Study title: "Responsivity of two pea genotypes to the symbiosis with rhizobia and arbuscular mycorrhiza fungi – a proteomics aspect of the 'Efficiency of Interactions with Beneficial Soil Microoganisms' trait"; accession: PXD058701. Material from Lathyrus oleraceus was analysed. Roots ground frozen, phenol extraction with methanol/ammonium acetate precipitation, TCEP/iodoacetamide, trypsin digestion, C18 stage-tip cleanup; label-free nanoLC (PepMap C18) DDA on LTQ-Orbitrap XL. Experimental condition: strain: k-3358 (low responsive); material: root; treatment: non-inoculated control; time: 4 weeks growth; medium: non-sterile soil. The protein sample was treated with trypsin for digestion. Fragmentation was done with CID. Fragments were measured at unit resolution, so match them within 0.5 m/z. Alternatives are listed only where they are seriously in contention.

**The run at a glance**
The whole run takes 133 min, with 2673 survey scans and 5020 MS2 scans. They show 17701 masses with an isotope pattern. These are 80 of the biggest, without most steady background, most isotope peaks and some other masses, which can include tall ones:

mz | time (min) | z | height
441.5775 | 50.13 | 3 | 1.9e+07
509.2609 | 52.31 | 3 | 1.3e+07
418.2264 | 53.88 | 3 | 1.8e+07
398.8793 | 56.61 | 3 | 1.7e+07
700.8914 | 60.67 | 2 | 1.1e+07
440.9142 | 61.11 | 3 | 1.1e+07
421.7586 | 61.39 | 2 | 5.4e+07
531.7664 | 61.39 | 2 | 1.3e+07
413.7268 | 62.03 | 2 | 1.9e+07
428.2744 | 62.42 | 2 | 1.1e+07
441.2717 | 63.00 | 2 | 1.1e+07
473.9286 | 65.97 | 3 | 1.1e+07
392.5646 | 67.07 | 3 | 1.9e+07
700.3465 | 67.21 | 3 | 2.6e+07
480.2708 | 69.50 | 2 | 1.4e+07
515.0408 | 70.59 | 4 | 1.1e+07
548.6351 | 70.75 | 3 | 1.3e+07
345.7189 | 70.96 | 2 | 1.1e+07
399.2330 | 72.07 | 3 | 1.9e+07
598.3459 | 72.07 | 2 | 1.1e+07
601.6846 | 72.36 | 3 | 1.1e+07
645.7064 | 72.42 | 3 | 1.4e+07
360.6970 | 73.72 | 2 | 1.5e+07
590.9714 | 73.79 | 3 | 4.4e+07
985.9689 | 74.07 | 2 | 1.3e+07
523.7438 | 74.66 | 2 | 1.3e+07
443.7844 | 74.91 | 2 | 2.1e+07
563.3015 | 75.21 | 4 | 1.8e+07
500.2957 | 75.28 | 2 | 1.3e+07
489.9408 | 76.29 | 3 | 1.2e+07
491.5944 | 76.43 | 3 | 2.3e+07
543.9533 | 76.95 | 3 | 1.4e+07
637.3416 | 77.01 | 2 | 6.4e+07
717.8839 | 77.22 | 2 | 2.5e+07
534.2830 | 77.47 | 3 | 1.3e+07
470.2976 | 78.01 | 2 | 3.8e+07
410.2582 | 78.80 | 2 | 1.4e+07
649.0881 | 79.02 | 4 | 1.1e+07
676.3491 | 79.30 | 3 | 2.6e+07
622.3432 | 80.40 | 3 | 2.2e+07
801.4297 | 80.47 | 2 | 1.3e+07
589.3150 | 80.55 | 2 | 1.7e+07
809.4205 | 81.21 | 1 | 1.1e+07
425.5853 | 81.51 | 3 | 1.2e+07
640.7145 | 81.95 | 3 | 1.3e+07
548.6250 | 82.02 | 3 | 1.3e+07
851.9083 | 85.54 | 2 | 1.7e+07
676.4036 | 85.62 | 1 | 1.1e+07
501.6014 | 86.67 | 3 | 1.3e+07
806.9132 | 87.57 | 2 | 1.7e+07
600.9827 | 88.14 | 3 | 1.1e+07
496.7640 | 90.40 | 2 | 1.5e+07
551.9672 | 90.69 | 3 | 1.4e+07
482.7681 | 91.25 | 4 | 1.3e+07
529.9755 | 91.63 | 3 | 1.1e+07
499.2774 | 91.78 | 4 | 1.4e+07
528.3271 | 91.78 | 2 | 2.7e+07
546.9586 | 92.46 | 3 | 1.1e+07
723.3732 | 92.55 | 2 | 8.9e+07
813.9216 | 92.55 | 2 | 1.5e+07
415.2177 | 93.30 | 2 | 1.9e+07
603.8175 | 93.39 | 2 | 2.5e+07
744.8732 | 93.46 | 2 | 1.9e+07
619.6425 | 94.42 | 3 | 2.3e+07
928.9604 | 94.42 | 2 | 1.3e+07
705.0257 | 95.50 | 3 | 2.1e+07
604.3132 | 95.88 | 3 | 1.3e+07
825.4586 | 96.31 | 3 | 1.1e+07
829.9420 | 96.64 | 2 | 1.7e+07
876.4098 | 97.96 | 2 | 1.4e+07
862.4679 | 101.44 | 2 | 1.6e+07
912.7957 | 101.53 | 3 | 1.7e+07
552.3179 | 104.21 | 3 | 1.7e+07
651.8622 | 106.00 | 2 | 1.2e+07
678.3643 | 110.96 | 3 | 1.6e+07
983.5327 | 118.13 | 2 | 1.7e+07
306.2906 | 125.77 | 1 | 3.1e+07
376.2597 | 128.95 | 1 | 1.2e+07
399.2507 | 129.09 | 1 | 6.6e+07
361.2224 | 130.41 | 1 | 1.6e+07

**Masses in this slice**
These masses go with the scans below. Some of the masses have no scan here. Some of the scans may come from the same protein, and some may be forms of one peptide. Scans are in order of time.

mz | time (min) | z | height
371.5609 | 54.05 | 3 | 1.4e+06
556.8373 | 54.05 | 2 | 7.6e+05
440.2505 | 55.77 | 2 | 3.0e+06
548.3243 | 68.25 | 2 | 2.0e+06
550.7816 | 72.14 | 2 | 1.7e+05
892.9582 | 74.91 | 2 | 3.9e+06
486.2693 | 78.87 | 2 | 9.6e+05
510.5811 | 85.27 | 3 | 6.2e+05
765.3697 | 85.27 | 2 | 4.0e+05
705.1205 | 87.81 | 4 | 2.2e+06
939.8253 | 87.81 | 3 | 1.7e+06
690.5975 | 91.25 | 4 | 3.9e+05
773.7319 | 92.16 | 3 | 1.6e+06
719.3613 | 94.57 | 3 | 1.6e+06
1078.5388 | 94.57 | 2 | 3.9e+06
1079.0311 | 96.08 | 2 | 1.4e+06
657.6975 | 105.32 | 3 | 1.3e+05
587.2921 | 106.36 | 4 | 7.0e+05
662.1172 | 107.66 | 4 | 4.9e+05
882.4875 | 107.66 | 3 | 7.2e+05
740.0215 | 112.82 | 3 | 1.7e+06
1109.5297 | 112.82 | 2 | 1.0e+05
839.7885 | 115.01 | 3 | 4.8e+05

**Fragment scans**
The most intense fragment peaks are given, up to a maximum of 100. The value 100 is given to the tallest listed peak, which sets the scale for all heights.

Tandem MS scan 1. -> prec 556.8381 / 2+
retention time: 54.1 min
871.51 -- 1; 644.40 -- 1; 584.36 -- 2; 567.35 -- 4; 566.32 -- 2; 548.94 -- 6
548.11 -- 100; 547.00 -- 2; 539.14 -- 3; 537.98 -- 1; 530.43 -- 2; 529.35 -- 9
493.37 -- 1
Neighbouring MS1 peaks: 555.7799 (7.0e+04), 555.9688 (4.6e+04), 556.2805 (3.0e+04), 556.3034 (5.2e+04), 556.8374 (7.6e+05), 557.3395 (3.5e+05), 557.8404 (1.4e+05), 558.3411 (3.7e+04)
Marked peaks: 529.35 -> y5 | 584.36 -> b5 | 566.32 -> b5-H2O | 567.35 -> b5-NH3 | 548.11 -> precursor-H2O^2 | 530.43 -> y5 M+1
Proposed sequence: QLKVDPVVSK
Probability correct: 0.90
Competing matches: none

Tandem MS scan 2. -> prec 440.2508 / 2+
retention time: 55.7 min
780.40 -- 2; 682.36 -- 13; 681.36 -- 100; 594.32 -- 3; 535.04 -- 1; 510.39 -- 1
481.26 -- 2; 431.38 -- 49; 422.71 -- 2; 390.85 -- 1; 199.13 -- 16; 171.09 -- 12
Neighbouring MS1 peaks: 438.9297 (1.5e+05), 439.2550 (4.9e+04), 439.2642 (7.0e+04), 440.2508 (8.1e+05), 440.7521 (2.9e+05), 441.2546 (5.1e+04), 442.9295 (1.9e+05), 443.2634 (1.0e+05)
Marked peaks: 481.26 -> y4 | 594.32 -> y5 | 681.36 -> y6 | 780.40 -> y7 | 199.13 -> b2 | 171.09 -> a2 | 431.38 -> precursor-H2O^2 | 682.36 -> y6 M+1
Proposed sequence: VVSINGYK
Probability correct: 0.99
Competing matches: none

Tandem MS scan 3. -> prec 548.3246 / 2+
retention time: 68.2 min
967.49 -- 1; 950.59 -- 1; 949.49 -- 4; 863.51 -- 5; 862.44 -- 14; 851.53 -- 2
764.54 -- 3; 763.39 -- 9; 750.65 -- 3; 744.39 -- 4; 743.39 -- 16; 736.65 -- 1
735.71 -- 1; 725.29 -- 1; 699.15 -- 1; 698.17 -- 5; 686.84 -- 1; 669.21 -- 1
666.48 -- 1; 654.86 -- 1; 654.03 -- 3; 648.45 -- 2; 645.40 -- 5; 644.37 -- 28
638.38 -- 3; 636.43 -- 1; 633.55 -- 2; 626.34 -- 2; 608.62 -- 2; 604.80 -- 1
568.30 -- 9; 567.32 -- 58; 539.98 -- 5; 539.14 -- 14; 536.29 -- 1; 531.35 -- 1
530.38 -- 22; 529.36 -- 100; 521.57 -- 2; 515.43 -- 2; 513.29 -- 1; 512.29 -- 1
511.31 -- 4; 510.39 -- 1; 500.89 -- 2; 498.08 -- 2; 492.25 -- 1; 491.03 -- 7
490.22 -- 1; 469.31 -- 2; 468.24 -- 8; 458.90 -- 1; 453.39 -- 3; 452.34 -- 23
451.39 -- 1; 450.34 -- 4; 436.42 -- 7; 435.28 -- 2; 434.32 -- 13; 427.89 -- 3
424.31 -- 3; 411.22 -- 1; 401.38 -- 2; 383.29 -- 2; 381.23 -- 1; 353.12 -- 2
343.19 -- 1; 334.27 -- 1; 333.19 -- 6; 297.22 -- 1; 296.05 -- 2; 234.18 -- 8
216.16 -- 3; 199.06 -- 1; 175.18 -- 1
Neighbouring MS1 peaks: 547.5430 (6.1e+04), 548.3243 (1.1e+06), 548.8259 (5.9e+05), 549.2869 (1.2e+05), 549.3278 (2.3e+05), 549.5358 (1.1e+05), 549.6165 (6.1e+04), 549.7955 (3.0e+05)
Marked peaks: 234.18 -> y2 | 333.19 -> y3 | 529.36 -> y5 | 644.37 -> y6 | 743.39 -> y7 | 436.42 -> y8^2 | 353.12 -> b3 | 452.34 -> b4 | 567.32 -> b5 | 763.39 -> b7 | 862.44 -> b8 | 949.49 -> b9 | 216.16 -> y2-H2O | 511.31 -> y5-H2O | 434.32 -> b4-H2O | 424.31 -> a4 | 539.14 -> precursor-H2O^2 | 453.39 -> b4 M+1 | 530.38 -> y5 M+1 | 568.30 -> b5 M+1 | 645.40 -> y6 M+1 | 744.39 -> y7 M+1 | 764.54 -> b7 M+1 | 863.51 -> b8 M+1 | 950.59 -> b9 M+1
Proposed sequence: (pyro)-QLKVDPVVSK
Probability correct: 0.99
Competing matches: none

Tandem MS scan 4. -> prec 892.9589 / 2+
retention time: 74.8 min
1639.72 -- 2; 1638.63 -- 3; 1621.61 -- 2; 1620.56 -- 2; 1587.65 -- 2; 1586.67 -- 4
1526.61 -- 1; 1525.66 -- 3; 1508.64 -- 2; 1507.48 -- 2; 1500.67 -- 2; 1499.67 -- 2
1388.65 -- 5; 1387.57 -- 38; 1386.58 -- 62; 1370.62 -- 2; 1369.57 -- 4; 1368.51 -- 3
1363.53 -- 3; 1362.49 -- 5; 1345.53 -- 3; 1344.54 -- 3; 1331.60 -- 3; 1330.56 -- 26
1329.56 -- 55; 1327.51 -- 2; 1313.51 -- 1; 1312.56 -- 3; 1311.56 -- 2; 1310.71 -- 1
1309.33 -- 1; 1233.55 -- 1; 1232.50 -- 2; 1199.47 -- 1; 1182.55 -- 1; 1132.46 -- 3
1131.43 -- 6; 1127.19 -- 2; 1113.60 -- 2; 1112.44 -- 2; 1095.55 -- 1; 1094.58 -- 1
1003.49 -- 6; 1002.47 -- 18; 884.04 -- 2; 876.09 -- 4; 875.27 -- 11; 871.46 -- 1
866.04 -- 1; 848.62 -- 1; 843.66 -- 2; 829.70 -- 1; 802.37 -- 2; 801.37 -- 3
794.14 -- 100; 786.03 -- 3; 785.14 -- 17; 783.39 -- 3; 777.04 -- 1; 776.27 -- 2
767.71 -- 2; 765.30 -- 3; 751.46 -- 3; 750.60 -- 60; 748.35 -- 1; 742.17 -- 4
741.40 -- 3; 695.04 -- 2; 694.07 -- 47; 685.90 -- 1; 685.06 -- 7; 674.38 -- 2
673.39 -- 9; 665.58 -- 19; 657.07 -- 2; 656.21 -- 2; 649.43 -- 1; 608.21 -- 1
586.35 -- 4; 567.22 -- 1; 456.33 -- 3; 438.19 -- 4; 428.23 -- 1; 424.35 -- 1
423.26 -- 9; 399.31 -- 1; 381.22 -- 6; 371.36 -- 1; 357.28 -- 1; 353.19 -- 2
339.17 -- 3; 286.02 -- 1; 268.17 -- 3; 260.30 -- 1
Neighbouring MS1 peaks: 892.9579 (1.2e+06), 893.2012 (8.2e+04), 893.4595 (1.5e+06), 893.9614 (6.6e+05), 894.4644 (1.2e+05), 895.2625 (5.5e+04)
Marked peaks: 423.26 -> y3 | 586.35 -> y4 | 673.39 -> y5 | 801.37 -> y6 | 1002.47 -> y8 | 1131.43 -> y9 | 1329.56 -> y11 | 665.58 -> y11^2 | 1386.58 -> y12 | 694.07 -> y12^2 | 1499.67 -> y13 | 750.60 -> y13^2 | 1586.67 -> y14 | 794.14 -> y14^2 | 456.33 -> b5 | 1112.44 -> b11 | 1362.49 -> b13 | 1525.66 -> b14 | 1638.63 -> b15 | 1311.56 -> y11-H2O | 1312.56 -> y11-NH3 | 1368.51 -> y12-H2O | 1369.57 -> y12-NH3 | 785.14 -> y14-H2O^2 | 268.17 -> b3-H2O | 381.22 -> b4-H2O | 438.19 -> b5-H2O | 765.30 -> b8-H2O | 1344.54 -> b13-H2O | 884.04 -> precursor-H2O^2 | 424.35 -> y3 M+1 | 674.38 -> y5 M+1 | 802.37 -> y6 M+1 | 1003.49 -> y8 M+1 | 1113.60 -> b11 M+1 | 1132.46 -> y9 M+1 | 1313.51 -> y11-NH3 M+1 | 1330.56 -> y11 M+1 | 1363.53 -> b13 M+1 | 1370.62 -> y12-NH3 M+1 | 1387.57 -> y12 M+1 | 1500.67 -> y13 M+1 | 1526.61 -> b14 M+1 | 1587.65 -> y14 M+1 | 1639.72 -> b15 M+1
Proposed sequence: VVSIGPTENSQSYYLK
Probability correct: 0.99
Competing matches: none

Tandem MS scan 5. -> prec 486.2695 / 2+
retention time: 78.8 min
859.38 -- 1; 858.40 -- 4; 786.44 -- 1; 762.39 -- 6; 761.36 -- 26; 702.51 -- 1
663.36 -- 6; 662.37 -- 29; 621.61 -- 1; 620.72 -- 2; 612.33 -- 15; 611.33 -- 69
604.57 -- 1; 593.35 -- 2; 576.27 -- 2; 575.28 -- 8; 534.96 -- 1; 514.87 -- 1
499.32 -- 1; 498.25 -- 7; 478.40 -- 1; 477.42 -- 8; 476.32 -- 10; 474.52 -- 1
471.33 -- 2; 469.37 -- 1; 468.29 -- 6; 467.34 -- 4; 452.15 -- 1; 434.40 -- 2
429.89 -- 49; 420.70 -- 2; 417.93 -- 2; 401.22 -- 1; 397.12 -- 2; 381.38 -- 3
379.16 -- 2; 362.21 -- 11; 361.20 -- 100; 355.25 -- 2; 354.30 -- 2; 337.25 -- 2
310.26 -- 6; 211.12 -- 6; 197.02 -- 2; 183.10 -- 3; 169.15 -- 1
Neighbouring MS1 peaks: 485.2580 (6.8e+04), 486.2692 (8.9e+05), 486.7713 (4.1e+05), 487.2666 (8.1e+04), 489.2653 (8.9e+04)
Marked peaks: 361.20 -> y2 | 476.32 -> y3 | 575.28 -> y4 | 662.37 -> y5 | 761.36 -> y6 | 381.38 -> y6^2 | 858.40 -> y7 | 429.89 -> y7^2 | 211.12 -> b2 | 310.26 -> b3 | 397.12 -> b4 | 611.33 -> b6 | 420.70 -> y7-H2O^2 | 379.16 -> b4-H2O | 593.35 -> b6-H2O | 183.10 -> a2 | 468.29 -> a5 | 362.21 -> y2 M+1 | 576.27 -> y4 M+1 | 612.33 -> b6 M+1 | 663.36 -> y5 M+1 | 762.39 -> y6 M+1 | 859.38 -> y7 M+1
Proposed sequence: LPVSVDWR
Probability correct: 0.99
Competing matches: none

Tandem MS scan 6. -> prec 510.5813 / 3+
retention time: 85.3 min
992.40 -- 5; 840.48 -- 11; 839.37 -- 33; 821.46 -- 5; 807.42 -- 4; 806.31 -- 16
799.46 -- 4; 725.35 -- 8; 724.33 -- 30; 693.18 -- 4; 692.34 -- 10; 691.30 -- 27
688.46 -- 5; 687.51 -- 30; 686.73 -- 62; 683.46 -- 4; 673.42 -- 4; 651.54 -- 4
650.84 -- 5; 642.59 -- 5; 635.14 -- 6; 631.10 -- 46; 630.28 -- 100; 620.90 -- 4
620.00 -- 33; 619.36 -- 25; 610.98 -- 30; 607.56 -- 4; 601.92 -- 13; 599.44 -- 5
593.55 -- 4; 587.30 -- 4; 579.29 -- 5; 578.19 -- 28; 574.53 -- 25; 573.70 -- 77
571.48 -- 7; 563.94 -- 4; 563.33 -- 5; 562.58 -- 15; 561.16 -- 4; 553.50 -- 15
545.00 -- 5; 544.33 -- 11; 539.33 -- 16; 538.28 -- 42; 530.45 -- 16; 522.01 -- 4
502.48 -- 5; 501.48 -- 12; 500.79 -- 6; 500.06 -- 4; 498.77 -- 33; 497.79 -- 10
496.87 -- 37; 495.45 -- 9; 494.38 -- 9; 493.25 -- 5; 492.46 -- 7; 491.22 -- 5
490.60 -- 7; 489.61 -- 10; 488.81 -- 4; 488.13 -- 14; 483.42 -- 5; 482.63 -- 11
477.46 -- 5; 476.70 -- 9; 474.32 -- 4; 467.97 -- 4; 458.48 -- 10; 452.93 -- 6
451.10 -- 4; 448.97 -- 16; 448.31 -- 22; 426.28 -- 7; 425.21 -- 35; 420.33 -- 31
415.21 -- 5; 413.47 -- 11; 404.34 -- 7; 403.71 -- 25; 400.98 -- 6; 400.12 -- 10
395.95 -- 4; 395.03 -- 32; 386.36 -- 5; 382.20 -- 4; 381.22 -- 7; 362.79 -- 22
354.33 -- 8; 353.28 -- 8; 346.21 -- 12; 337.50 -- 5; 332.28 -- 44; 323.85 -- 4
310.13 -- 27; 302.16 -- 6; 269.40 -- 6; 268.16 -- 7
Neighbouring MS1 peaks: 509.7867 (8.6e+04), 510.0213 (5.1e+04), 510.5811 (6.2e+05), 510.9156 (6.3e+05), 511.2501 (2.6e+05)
Marked peaks: 310.13 -> y2 | 425.21 -> y3 | 538.28 -> y4 | 724.33 -> y5 | 362.79 -> y5^2 | 839.37 -> y6 | 420.33 -> y6^2 | 476.70 -> y7^2 | 650.84 -> y10^2 | 415.21 -> b4 | 578.19 -> b5 | 691.30 -> b6 | 346.21 -> b6^2 | 806.31 -> b7 | 403.71 -> b7^2 | 992.40 -> b8 | 496.87 -> b8^2 | 553.50 -> b9^2 | 610.98 -> b10^2 | 561.16 -> b5-NH3 | 544.33 -> b9-H2O^2 | 601.92 -> b10-H2O^2 | 426.28 -> y3 M+1 | 539.33 -> y4 M+1 | 579.29 -> b5 M+1 | 725.35 -> y5 M+1 | 807.42 -> b7 M+1 | 840.48 -> y6 M+1
Proposed sequence: DNKGYIDWIDYK
Probability correct: 0.99
Competing matches: none

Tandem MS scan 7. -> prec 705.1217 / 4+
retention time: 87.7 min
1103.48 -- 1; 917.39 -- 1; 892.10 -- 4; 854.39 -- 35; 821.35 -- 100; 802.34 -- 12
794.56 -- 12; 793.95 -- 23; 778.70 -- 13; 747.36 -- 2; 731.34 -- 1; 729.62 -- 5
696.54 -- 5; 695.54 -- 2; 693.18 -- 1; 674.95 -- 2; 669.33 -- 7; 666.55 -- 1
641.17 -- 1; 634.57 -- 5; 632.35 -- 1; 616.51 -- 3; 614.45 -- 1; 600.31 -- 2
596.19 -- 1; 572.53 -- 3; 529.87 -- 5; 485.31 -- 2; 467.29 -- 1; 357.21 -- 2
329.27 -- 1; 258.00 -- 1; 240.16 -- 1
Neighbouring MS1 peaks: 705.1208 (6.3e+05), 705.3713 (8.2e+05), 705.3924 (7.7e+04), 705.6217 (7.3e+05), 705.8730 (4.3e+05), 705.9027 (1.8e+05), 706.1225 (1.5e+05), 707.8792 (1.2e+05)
Marked peaks: 802.34 -> y6 | 793.95 -> y14^2 | 529.87 -> y14^3 | 572.53 -> y15^3 | 634.57 -> y17^3 | 696.54 -> y18^3 | 729.62 -> y19^3 | 778.70 -> y20^3 | 821.35 -> y22^3 | 854.39 -> y23^3 | 892.10 -> y24^3 | 357.21 -> b4 | 616.51 -> b12^2
Proposed sequence: GSLVGAFVWDAKPSAPAYTPEREIQK
Probability correct: 0.90
Competing matches: none

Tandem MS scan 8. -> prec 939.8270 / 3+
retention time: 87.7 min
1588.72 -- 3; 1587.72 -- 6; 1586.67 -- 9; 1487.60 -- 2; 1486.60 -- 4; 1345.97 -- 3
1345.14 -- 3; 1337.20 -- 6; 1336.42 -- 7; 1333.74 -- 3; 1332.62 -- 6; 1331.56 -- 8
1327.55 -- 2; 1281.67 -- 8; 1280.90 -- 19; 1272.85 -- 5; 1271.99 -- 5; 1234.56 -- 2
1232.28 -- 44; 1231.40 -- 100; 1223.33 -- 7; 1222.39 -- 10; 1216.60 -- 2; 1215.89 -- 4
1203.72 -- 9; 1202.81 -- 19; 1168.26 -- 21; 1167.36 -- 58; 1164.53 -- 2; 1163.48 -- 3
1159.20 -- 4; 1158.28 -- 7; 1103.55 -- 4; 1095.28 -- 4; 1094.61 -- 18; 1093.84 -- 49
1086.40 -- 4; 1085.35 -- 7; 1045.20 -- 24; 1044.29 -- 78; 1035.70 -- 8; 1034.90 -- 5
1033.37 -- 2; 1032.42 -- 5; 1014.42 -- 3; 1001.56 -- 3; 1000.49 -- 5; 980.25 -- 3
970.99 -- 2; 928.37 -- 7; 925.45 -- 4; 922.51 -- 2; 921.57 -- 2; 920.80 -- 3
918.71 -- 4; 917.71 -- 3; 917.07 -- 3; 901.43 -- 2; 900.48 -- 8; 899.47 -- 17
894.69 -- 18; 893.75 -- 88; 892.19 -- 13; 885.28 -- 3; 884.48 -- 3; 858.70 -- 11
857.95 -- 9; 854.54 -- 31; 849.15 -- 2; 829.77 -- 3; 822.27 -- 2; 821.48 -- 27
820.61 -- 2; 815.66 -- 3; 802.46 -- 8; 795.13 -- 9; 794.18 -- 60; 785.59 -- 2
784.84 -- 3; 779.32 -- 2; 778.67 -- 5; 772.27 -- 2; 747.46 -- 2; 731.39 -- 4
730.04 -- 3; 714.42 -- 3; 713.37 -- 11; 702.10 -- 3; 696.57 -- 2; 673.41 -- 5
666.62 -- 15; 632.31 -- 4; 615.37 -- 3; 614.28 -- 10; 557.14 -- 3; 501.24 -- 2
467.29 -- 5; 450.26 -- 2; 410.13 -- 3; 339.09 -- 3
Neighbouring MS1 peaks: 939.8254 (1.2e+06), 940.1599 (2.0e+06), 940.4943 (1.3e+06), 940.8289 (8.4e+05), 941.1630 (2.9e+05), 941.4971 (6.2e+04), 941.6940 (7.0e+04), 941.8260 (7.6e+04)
The same neutral mass as scan 7, at another charge and at about the same time. Recurring here: that scan's y6, y14^2, y23^3 and y24^3.
Marked peaks: 673.41 -> y5 | 802.46 -> y6 | 899.47 -> y7 | 1000.49 -> y8 | 1163.48 -> y9 | 1234.56 -> y10 | 1331.56 -> y11 | 666.62 -> y11^2 | 1586.67 -> y14 | 794.18 -> y14^2 | 857.95 -> y15^2 | 893.75 -> y16^2 | 1044.29 -> y18^2 | 1093.84 -> y19^2 | 1167.36 -> y20^2 | 1202.81 -> y21^2 | 1280.90 -> y23^2 | 854.54 -> y23^3 | 892.19 -> y24^3 | 632.31 -> b7 | 731.39 -> b8 | 1032.42 -> b10 | 1103.55 -> b11 | 1486.60 -> b15 | 1216.60 -> y10-H2O | 339.09 -> b4-H2O | 614.28 -> b7-H2O | 713.37 -> b8-H2O | 1014.42 -> b10-H2O | 1222.39 -> y22-H2O^2 or y22-NH3^2 | 1231.40 -> b12 or y22^2 | 615.37 -> b7-H2O M+1 | 714.42 -> b8-H2O M+1 | 900.48 -> y7 M+1 | 1001.56 -> y8 M+1 | 1033.37 -> b10 M+1 | 1164.53 -> y9 M+1 | 1332.62 -> y11 M+1 | 1487.60 -> b15 M+1 | 1587.72 -> y14 M+1
Proposed sequence: GSLVGAFVWDAKPSAPAYTPEREIQK
Probability correct: 0.99
Competing matches: none

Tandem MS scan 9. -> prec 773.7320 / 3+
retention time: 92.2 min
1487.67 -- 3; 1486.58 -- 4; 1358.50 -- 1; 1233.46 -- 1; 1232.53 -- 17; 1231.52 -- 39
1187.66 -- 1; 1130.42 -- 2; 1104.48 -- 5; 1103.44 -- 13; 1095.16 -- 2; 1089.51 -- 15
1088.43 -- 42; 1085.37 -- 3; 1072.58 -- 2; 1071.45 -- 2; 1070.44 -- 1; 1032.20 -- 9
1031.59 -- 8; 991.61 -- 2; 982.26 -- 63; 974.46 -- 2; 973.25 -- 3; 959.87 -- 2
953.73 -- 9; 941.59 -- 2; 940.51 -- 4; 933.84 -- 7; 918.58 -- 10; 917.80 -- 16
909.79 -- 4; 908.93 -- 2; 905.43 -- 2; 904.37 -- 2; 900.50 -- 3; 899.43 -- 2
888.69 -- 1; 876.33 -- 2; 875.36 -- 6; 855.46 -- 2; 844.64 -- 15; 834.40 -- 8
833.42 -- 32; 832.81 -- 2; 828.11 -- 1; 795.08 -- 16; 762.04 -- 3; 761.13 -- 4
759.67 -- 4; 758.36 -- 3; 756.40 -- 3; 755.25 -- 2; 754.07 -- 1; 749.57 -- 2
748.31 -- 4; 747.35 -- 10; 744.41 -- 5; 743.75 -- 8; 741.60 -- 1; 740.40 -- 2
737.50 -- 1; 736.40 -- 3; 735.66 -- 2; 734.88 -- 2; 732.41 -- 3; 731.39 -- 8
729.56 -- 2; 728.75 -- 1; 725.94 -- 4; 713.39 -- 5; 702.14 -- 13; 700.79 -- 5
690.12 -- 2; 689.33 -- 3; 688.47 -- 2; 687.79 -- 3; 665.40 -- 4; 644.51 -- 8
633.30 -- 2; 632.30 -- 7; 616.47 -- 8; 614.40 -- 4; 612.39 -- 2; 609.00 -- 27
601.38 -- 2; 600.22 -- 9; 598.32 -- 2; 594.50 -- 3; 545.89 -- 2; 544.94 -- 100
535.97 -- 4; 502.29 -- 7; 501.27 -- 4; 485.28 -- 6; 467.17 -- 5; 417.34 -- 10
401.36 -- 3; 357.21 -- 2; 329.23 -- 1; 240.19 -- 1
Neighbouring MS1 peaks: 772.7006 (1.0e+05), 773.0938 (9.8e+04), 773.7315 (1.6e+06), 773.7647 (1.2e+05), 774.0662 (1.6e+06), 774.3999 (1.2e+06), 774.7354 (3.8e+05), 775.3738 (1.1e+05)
Against scan 7, this peptide measures about 498.28 Da lighter. Shared peaks include scan 7's b4 and b12^2. Moved by the same mass, divided by the ion's charge: that scan's y14^2 to 544.94 (y10^2 here).
Marked peaks: 502.29 -> y4 | 736.40 -> y6 | 833.42 -> y7 | 417.34 -> y7^2 | 904.37 -> y8 | 1088.43 -> y10 | 544.94 -> y10^2 | 609.00 -> y11^2 | 644.51 -> y12^2 | 702.14 -> y13^2 | 795.08 -> y14^2 | 844.64 -> y15^2 | 917.80 -> y16^2 | 953.73 -> y17^2 | 982.26 -> y18^2 | 1031.59 -> y19^2 | 357.21 -> b4 | 632.30 -> b7 | 731.39 -> b8 | 1103.44 -> b11 | 1231.52 -> b12 | 616.47 -> b12^2 | 1486.58 -> b15 | 743.75 -> b15^2 | 467.17 -> b6-H2O | 713.39 -> b8-H2O | 899.43 -> b9-H2O | 600.22 -> y11-NH3^2 or y11-H2O^2 | 633.30 -> b7 M+1 | 732.41 -> b8 M+1 | 737.50 -> y6 M+1 | 834.40 -> y7 M+1 | 905.43 -> y8 M+1 | 1089.51 -> y10 M+1 | 1104.48 -> b11 M+1 | 1232.53 -> b12 M+1 | 1487.67 -> b15 M+1
Proposed sequence: GSLVGAFVWDAKPSAPAYTPER
Probability correct: 0.99
Competing matches: none

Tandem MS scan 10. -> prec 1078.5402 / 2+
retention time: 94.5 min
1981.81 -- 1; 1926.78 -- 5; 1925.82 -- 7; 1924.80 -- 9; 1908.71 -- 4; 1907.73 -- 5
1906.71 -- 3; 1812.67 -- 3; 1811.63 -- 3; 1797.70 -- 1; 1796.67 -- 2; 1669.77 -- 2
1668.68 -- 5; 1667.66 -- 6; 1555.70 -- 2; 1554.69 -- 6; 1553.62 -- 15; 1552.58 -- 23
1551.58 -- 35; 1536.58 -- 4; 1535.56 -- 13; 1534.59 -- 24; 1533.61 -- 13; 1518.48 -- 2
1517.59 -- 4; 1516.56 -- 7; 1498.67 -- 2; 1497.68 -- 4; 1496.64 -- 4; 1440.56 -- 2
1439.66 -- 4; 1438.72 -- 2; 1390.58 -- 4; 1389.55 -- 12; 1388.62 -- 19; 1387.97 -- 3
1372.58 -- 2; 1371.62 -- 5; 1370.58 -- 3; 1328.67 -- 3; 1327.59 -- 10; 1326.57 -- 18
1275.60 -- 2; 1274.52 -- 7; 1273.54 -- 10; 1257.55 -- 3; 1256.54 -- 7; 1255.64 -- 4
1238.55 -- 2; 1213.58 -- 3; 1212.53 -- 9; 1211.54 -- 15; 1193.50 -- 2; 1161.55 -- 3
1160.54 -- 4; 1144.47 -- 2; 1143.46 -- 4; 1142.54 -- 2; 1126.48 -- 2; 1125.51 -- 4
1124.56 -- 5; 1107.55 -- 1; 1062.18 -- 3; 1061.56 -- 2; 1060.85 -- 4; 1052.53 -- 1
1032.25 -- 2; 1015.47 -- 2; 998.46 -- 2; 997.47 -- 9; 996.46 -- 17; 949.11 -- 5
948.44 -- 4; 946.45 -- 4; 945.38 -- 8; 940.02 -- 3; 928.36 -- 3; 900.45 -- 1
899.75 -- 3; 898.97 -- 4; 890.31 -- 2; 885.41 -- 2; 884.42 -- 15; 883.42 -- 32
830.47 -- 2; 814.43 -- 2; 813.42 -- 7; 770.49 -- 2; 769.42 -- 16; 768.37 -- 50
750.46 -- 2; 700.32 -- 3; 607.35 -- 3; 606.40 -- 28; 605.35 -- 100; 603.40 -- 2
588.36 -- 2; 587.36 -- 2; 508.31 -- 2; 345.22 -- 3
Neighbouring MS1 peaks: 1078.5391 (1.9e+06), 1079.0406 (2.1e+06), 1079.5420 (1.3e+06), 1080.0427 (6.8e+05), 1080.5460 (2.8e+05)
Marked peaks: 345.22 -> y3 | 508.31 -> y4 | 605.35 -> y5 | 768.37 -> y6 | 883.42 -> y7 | 996.46 -> y8 | 1124.56 -> y9 | 1211.54 -> y10 | 1326.57 -> y11 | 1439.66 -> y12 | 1496.64 -> y13 | 1667.66 -> y15 | 898.97 -> y16^2 | 948.44 -> y17^2 | 945.38 -> b9 | 1160.54 -> b11 | 1273.54 -> b12 | 1388.62 -> b13 | 1551.58 -> b14 | 1924.80 -> b17 | 1193.50 -> y10-H2O | 700.32 -> b7-NH3 | 813.42 -> b8-NH3 | 928.36 -> b9-NH3 | 1015.47 -> b10-NH3 | 1142.54 -> b11-H2O | 1143.46 -> b11-NH3 | 1255.64 -> b12-H2O | 1256.54 -> b12-NH3 | 1370.58 -> b13-H2O | 1371.62 -> b13-NH3 | 1533.61 -> b14-H2O | 1534.59 -> b14-NH3 | 769.42 -> y6 M+1 | 814.43 -> b8-NH3 M+1 | 884.42 -> y7 M+1 | 946.45 -> b9 M+1 | 997.47 -> y8 M+1 | 1125.51 -> y9 M+1 | 1144.47 -> b11-NH3 M+1 | 1161.55 -> b11 M+1 | 1212.53 -> y10 M+1 | 1257.55 -> b12-NH3 M+1 | 1274.52 -> b12 M+1 | 1327.59 -> y11 M+1 | 1372.58 -> b13-NH3 M+1 | 1389.55 -> b13 M+1 | 1440.56 -> y12 M+1 | 1497.68 -> y13 M+1 | 1535.56 -> b14-NH3 M+1 | 1552.58 -> b14 M+1 | 1668.68 -> y15 M+1 | 1925.82 -> b17 M+1
Proposed sequence: FIVENGGLDSQIDYPYLGR
Probability correct: 0.99
Competing matches: none

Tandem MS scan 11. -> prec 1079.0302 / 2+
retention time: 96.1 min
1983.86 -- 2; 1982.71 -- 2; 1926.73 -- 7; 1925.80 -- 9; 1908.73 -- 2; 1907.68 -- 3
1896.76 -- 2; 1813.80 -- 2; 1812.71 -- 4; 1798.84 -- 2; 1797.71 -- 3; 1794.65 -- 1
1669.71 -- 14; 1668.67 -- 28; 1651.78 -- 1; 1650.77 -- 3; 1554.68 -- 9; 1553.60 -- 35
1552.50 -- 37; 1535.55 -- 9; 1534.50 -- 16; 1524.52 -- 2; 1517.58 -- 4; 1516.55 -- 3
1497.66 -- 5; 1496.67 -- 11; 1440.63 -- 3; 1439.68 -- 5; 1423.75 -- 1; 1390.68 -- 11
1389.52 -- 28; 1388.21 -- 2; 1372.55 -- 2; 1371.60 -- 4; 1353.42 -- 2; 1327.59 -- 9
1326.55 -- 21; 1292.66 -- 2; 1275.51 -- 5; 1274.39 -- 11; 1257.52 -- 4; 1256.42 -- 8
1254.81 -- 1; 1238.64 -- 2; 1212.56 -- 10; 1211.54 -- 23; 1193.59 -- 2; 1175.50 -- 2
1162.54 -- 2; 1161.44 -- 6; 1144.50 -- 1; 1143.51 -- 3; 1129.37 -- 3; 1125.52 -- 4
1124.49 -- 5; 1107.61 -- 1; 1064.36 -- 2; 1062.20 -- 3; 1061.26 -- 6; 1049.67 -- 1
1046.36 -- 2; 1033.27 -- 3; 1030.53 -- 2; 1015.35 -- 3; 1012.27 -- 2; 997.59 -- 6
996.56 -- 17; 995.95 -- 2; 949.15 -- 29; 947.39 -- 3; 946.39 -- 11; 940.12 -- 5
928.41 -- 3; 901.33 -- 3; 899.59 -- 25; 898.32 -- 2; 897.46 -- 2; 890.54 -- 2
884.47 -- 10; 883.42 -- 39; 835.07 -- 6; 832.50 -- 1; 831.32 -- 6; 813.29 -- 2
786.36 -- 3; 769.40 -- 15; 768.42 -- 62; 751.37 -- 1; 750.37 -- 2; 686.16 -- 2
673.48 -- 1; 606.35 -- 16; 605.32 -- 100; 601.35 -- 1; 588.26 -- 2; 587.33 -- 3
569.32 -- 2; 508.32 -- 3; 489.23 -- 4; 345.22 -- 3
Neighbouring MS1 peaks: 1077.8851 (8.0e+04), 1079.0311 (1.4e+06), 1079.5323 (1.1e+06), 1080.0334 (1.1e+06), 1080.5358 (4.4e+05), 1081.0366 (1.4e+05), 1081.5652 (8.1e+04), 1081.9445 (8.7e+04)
Against scan 10, the neutral mass is about 0.98 Da heavier. Recurring here: that scan's y6, y7, y8, y9, y10, y11, y12 and y13.
Marked peaks: 345.22 -> y3 | 508.32 -> y4 | 605.32 -> y5 | 768.42 -> y6 | 883.42 -> y7 | 996.56 -> y8 | 1124.49 -> y9 | 1211.54 -> y10 | 1326.55 -> y11 | 1439.68 -> y12 | 1496.67 -> y13 | 1668.67 -> y15 | 835.07 -> y15^2 | 1797.71 -> y16 | 899.59 -> y16^2 | 949.15 -> y17^2 | 489.23 -> b4 | 831.32 -> b8 | 946.39 -> b9 | 1033.27 -> b10 | 1161.44 -> b11 | 1274.39 -> b12 | 1389.52 -> b13 | 1552.50 -> b14 | 1812.71 -> b16 | 1925.80 -> b17 | 750.37 -> y6-H2O | 1193.59 -> y10-H2O | 1650.77 -> y15-H2O | 813.29 -> b8-H2O | 928.41 -> b9-H2O | 1015.35 -> b10-H2O | 1143.51 -> b11-H2O | 1256.42 -> b12-H2O | 1371.60 -> b13-H2O | 1534.50 -> b14-H2O | 606.35 -> y5 M+1 | 769.40 -> y6 M+1 | 832.50 -> b8 M+1 | 884.47 -> y7 M+1 | 947.39 -> b9 M+1 | 997.59 -> y8 M+1 | 1125.52 -> y9 M+1 | 1162.54 -> b11 M+1 | 1212.56 -> y10 M+1 | 1275.51 -> b12 M+1 | 1327.59 -> y11 M+1 | 1390.68 -> b13 M+1 | 1440.63 -> y12 M+1 | 1497.66 -> y13 M+1 | 1535.55 -> b14-H2O M+1 | 1669.71 -> y15 M+1 | 1798.84 -> y16 M+1 | 1813.80 -> b16 M+1 | 1926.73 -> b17 M+1
Proposed sequence: FIVEN(deam)GGLDSQIDYPYLGR
Probability correct: 0.75
Competing matches: none

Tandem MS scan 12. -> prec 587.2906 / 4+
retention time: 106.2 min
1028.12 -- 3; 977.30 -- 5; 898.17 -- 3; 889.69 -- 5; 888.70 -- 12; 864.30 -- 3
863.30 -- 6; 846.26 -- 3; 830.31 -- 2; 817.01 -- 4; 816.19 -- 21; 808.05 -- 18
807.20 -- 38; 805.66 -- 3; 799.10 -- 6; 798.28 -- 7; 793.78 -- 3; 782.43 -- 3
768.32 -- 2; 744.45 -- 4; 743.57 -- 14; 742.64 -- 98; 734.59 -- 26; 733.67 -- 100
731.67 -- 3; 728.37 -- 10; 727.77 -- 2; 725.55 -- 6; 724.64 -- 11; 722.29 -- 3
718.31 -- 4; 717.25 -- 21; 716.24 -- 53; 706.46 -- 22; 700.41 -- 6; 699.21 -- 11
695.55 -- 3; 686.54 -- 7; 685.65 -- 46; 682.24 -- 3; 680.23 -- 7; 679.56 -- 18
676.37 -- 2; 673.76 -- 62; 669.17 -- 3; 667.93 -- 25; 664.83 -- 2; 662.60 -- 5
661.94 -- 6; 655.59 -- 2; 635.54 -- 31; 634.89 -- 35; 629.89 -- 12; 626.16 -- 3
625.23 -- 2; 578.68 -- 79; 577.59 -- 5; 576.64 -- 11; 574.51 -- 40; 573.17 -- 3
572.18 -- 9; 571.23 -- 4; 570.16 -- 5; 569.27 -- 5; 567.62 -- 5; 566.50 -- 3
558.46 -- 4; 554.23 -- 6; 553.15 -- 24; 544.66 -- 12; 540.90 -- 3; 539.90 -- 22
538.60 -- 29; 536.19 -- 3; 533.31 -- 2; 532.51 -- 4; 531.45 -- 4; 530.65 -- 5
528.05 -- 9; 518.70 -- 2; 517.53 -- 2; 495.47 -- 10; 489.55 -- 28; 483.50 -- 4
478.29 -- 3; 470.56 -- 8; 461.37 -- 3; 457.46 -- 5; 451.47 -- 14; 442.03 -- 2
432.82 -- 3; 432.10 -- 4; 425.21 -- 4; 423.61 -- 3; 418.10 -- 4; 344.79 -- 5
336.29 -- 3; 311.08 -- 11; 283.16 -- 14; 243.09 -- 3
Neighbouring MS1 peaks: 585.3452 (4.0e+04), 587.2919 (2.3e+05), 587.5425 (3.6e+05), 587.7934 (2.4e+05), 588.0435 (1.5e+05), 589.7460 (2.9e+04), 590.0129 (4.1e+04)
Marked peaks: 470.56 -> y7^2 | 528.05 -> y8^2 | 634.89 -> y10^2 | 685.65 -> y11^2 | 742.64 -> y12^2 | 495.47 -> y12^3 | 816.19 -> y13^2 | 544.66 -> y13^3 | 679.56 -> y16^3 | 311.08 -> b2 | 425.21 -> b3 | 553.15 -> b4 | 716.24 -> b5 | 863.30 -> b6 | 539.90 -> b8^2 | 888.70 -> y14-H2O^2 | 699.21 -> b5-NH3 | 283.16 -> a2 | 733.67 -> y17^3 or y12-H2O^2 | 554.23 -> b4 M+1 | 717.25 -> b5 M+1 | 864.30 -> b6 M+1
Proposed sequence: FYNQYFNTVDDFEKLFKK
Probability correct: 0.99
Competing matches: none

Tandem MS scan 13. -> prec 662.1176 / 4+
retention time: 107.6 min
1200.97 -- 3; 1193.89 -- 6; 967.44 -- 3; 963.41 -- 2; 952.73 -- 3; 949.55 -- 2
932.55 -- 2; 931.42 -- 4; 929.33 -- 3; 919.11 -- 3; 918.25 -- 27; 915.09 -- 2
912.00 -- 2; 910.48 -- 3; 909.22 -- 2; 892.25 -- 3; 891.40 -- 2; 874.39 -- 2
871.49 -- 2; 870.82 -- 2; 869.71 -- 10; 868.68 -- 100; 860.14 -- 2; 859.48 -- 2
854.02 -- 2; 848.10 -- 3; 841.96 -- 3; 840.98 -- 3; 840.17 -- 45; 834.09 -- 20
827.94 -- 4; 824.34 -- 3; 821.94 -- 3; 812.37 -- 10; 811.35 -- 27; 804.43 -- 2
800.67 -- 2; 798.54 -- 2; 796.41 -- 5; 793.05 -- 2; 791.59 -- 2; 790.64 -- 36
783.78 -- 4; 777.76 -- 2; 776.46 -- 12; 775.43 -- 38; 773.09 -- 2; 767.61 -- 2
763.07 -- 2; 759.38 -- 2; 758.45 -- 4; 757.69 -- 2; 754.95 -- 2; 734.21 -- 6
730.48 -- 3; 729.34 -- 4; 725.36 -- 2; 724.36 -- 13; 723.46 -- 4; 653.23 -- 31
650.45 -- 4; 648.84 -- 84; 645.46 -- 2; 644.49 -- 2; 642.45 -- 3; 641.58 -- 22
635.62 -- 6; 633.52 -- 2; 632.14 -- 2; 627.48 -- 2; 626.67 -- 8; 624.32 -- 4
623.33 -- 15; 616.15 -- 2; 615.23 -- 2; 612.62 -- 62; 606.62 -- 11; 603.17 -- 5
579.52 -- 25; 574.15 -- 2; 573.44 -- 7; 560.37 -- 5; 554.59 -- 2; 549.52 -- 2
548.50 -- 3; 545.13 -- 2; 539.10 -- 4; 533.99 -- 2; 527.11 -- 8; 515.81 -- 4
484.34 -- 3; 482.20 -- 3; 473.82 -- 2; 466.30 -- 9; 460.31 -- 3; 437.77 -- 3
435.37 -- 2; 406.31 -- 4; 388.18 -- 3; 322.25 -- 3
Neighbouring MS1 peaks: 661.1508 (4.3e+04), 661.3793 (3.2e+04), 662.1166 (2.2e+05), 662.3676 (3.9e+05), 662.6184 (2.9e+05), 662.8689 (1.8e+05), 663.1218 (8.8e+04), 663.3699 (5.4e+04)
Marked peaks: 460.31 -> y4 | 623.33 -> y5 | 724.36 -> y6 | 811.35 -> y7 | 910.48 -> y8 | 967.44 -> y9 | 790.64 -> b14^2 | 840.17 -> b15^2 | 868.68 -> b16^2 | 918.25 -> b17^2 | 612.62 -> b17^3 | 641.58 -> b18^3 | 579.52 -> b16^3 or y16-H2O^3 | 624.32 -> y5 M+1 | 725.36 -> y6 M+1 | 812.37 -> y7 M+1
Proposed sequence: KLVTEYGTALDKFLVGVSTYEAIK
Probability correct: 0.99
Competing matches: none

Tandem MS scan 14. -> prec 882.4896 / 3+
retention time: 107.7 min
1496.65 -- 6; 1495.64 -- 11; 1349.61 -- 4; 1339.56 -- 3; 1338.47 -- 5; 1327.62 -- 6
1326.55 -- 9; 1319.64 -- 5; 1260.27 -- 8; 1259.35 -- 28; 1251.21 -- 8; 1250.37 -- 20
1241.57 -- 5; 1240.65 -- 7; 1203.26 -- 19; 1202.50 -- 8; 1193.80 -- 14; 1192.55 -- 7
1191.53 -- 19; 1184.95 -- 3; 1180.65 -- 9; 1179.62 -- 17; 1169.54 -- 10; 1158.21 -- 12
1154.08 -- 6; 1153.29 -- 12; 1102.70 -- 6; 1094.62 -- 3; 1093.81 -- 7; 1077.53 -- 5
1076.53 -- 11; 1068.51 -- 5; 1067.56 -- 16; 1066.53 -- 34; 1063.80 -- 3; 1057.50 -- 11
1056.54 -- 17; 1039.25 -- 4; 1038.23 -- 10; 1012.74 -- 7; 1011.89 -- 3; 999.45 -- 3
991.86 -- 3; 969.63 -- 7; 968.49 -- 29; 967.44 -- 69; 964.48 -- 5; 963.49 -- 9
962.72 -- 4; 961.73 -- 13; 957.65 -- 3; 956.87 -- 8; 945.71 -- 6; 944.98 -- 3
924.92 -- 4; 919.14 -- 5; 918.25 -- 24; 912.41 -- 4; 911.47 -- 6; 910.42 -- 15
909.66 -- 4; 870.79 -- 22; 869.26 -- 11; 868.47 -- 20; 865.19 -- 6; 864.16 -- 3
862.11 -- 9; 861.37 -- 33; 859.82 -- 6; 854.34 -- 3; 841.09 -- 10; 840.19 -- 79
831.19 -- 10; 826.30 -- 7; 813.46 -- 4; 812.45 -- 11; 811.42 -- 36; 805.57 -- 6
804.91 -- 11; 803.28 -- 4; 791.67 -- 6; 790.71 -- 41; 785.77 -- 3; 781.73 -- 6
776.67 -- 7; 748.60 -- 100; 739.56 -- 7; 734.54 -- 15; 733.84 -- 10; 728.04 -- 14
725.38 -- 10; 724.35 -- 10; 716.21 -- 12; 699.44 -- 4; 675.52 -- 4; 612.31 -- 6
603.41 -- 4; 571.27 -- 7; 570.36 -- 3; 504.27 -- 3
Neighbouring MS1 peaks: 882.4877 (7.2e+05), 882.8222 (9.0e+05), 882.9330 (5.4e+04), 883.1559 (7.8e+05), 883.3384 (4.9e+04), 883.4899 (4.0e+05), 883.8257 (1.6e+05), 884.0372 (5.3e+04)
The same neutral mass as scan 13, in a different charge state and at about the same time. Shared peaks include that scan's b14^2, b15^2, b17^2, y6, y7, y8 and y9.
Marked peaks: 724.35 -> y6 | 811.42 -> y7 | 910.42 -> y8 | 967.44 -> y9 | 1066.53 -> y10 | 1179.62 -> y11 | 1326.55 -> y12 | 728.04 -> y13^2 | 1038.23 -> y19^2 | 1102.70 -> y20^2 | 1153.29 -> y21^2 | 1202.50 -> y22^2 | 1259.35 -> y23^2 | 571.27 -> b5 | 963.49 -> b9 | 1076.53 -> b10 | 1191.53 -> b11 | 1319.64 -> b12 | 733.84 -> b13^2 | 790.71 -> b14^2 | 840.19 -> b15^2 | 918.25 -> b17^2 | 961.73 -> b18^2 | 1158.21 -> b21^2 | 725.38 -> b13-NH3^2 or b13-H2O^2 | 868.47 -> b16^2 or y16-H2O^2 | 1193.80 -> b22^2 or y22-H2O^2 | 1250.37 -> b23^2 or y23-H2O^2 | 812.45 -> y7 M+1 | 911.47 -> y8 M+1 | 964.48 -> b9 M+1 | 968.49 -> y9 M+1 | 1067.56 -> y10 M+1 | 1077.53 -> b10 M+1 | 1180.65 -> y11 M+1 | 1192.55 -> b11 M+1 | 1327.62 -> y12 M+1
Proposed sequence: KLVTEYGTALDKFLVGVSTYEAIK
Probability correct: 0.99
Competing matches: none

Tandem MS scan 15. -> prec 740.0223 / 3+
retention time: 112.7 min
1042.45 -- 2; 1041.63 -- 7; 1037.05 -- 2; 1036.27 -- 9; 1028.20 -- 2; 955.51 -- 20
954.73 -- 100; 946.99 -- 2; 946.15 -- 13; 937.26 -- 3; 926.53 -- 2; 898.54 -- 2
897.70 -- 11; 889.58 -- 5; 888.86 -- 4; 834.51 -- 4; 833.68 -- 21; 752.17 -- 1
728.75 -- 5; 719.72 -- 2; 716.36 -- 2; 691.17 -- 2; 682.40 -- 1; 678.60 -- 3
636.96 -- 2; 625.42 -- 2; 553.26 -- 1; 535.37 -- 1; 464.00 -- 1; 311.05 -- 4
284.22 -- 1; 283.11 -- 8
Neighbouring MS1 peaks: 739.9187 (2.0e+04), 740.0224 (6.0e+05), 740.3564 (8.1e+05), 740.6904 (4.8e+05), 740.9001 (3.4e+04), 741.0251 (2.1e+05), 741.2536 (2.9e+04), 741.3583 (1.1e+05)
Relative to scan 12, this peptide measures about 128.09 Da lighter. The peaks in common include scan 12's b2, b4 and b5. Shifted by that mass, divided by the ion's charge: that scan's y12^2 to 678.60 (y11^2 here), y16^3 to 636.96 (y15^3 here).
Marked peaks: 1041.63 -> y8 | 678.60 -> y11^2 | 954.73 -> y15^2 | 636.96 -> y15^3 | 1036.27 -> y16^2 | 311.05 -> b2 | 553.26 -> b4 | 716.36 -> b5 | 283.11 -> a2 | 833.68 -> y13^2 or b13-H2O^2 | 897.70 -> y14^2 or b14-H2O^2 | 1042.45 -> y8 M+1
Proposed sequence: FYNQYFNTVDDFEKLFK
Probability correct: 0.99
Competing matches: none

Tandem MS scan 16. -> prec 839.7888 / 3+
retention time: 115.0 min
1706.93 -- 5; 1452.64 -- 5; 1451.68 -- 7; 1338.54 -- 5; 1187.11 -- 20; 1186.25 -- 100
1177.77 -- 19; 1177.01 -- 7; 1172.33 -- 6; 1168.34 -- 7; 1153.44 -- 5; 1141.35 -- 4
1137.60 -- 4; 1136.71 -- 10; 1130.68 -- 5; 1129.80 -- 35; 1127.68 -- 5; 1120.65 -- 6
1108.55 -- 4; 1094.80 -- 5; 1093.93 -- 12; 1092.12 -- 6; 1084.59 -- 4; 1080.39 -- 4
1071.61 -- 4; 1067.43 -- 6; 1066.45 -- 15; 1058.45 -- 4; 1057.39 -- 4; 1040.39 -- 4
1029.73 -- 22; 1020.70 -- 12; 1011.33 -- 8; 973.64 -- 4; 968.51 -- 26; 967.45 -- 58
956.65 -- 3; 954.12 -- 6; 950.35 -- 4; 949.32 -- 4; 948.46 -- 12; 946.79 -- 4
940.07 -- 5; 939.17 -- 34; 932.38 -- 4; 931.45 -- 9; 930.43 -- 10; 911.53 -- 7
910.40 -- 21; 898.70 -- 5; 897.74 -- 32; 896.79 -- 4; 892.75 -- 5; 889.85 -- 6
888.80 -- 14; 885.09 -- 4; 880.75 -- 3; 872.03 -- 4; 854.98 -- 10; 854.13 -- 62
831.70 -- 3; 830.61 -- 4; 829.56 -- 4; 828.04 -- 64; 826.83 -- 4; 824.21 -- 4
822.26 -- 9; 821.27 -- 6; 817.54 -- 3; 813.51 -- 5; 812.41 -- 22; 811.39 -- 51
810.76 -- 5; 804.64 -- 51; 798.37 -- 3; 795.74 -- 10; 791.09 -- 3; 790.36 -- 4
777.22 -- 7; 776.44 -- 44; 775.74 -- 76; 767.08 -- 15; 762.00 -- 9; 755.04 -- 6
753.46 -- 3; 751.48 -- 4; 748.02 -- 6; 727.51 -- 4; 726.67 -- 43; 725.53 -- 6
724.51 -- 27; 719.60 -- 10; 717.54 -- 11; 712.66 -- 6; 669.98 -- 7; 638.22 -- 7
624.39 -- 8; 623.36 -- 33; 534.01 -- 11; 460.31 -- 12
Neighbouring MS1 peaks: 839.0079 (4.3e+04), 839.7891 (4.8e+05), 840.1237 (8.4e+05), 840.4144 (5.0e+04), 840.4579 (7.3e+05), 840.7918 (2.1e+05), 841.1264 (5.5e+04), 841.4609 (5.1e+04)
Relative to scan 13, this peptide measures about 128.10 Da lighter. Shared peaks include that scan's y4, y5, y6, y7, y8 and y9. Shifted by that mass, divided by the ion's charge: that scan's b14^2 to 726.67 (b13^2 here), b15^2 to 775.74 (b14^2 here), b16^2 to 804.64 (b15^2 here), b17^2 to 854.13 (b16^2 here).
Marked peaks: 460.31 -> y4 | 623.36 -> y5 | 724.51 -> y6 | 811.39 -> y7 | 910.40 -> y8 | 967.45 -> y9 | 1066.45 -> y10 | 534.01 -> y10^2 | 956.65 -> y18^2 | 948.46 -> b9 | 1338.54 -> b12 | 669.98 -> b12^2 | 1451.68 -> b13 | 726.67 -> b13^2 | 775.74 -> b14^2 | 804.64 -> b15^2 | 1706.93 -> b16 | 854.13 -> b16^2 | 897.74 -> b17^2 | 1029.73 -> b19^2 | 1129.80 -> b21^2 | 1186.25 -> b22^2 | 930.43 -> b9-H2O | 717.54 -> b13-H2O^2 | 767.08 -> b14-H2O^2 | 939.17 -> b18-H2O^2 | 1020.70 -> b19-H2O^2 | 795.74 -> b15-H2O^2 or b15-NH3^2 | 888.80 -> b17-H2O^2 or b17-NH3^2 | 624.39 -> y5 M+1 | 725.53 -> y6 M+1 | 812.41 -> y7 M+1 | 911.53 -> y8 M+1 | 949.32 -> b9 M+1 | 968.51 -> y9 M+1 | 1067.43 -> y10 M+1 | 1452.64 -> b13 M+1
Proposed sequence: LVTEYGTALDKFLVGVSTYEAIK
Probability correct: 0.99
Competing matches: none

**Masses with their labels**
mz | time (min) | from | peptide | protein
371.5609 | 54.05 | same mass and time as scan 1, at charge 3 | QLKVDPVVSK | GH18 domain-containing protein (A0A9D5BMA1)
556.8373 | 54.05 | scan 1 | QLKVDPVVSK | GH18 domain-containing protein (A0A9D5BMA1)
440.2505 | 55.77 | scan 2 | VVSINGYK | Uncharacterized protein (A0A9D4XBA4)
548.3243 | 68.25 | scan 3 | (pyro)-QLKVDPVVSK | GH18 domain-containing protein (A0A9D5BMA1)
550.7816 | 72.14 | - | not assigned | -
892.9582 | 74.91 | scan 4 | VVSIGPTENSQSYYLK | GH18 domain-containing protein (A0A9D5BMA1)
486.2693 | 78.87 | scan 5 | LPVSVDWR | Uncharacterized protein (A0A9D4XBA4)
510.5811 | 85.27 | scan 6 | DNKGYIDWIDYK | GH18 domain-containing protein (A0A9D5BMA1)
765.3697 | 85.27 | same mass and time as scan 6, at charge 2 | DNKGYIDWIDYK | GH18 domain-containing protein (A0A9D5BMA1)
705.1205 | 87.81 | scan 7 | GSLVGAFVWDAKPSAPAYTPEREIQK | GH18 domain-containing protein (A0A9D5BMA1)
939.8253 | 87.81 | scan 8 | GSLVGAFVWDAKPSAPAYTPEREIQK | GH18 domain-containing protein (A0A9D5BMA1)
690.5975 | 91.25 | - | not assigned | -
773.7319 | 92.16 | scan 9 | GSLVGAFVWDAKPSAPAYTPER | GH18 domain-containing protein (A0A9D5BMA1)
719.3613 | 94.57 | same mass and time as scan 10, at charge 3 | FIVENGGLDSQIDYPYLGR | Uncharacterized protein (A0A9D4XBA4)
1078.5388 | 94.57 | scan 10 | FIVENGGLDSQIDYPYLGR | Uncharacterized protein (A0A9D4XBA4)
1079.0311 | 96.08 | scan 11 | FIVEN(deam)GGLDSQIDYPYLGR (uncertain) | Uncharacterized protein (A0A9D4XBA4), if the peptide is right
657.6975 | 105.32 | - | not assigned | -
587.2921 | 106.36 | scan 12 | FYNQYFNTVDDFEKLFKK | GH18 domain-containing protein (A0A9D5BMA1)
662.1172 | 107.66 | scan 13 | KLVTEYGTALDKFLVGVSTYEAIK | GH18 domain-containing protein (A0A9D5BMA1)
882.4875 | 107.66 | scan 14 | KLVTEYGTALDKFLVGVSTYEAIK | GH18 domain-containing protein (A0A9D5BMA1)
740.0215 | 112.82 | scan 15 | FYNQYFNTVDDFEKLFK | GH18 domain-containing protein (A0A9D5BMA1)
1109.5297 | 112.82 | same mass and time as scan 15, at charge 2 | FYNQYFNTVDDFEKLFK | GH18 domain-containing protein (A0A9D5BMA1)
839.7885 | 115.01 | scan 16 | LVTEYGTALDKFLVGVSTYEAIK | GH18 domain-containing protein (A0A9D5BMA1)

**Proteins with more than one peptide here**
- Scans 1, 3, 4, 6, 7, 8, 9, 12, 13, 14, 15 and 16: 9 peptides of GH18 domain-containing protein (KIW84_014095, A0A9D5BMA1). These scans cover residues 158-167, 171-186, 190-242 and 257-282 of its 287 residues.
- Scans 2, 5 and 10: 3 peptides of Uncharacterized protein (KIW84_042585, A0A9D4XBA4). These scans cover residues 123-130, 195-213 and 226-233 of its 367 residues. Scan 11 may belong here too.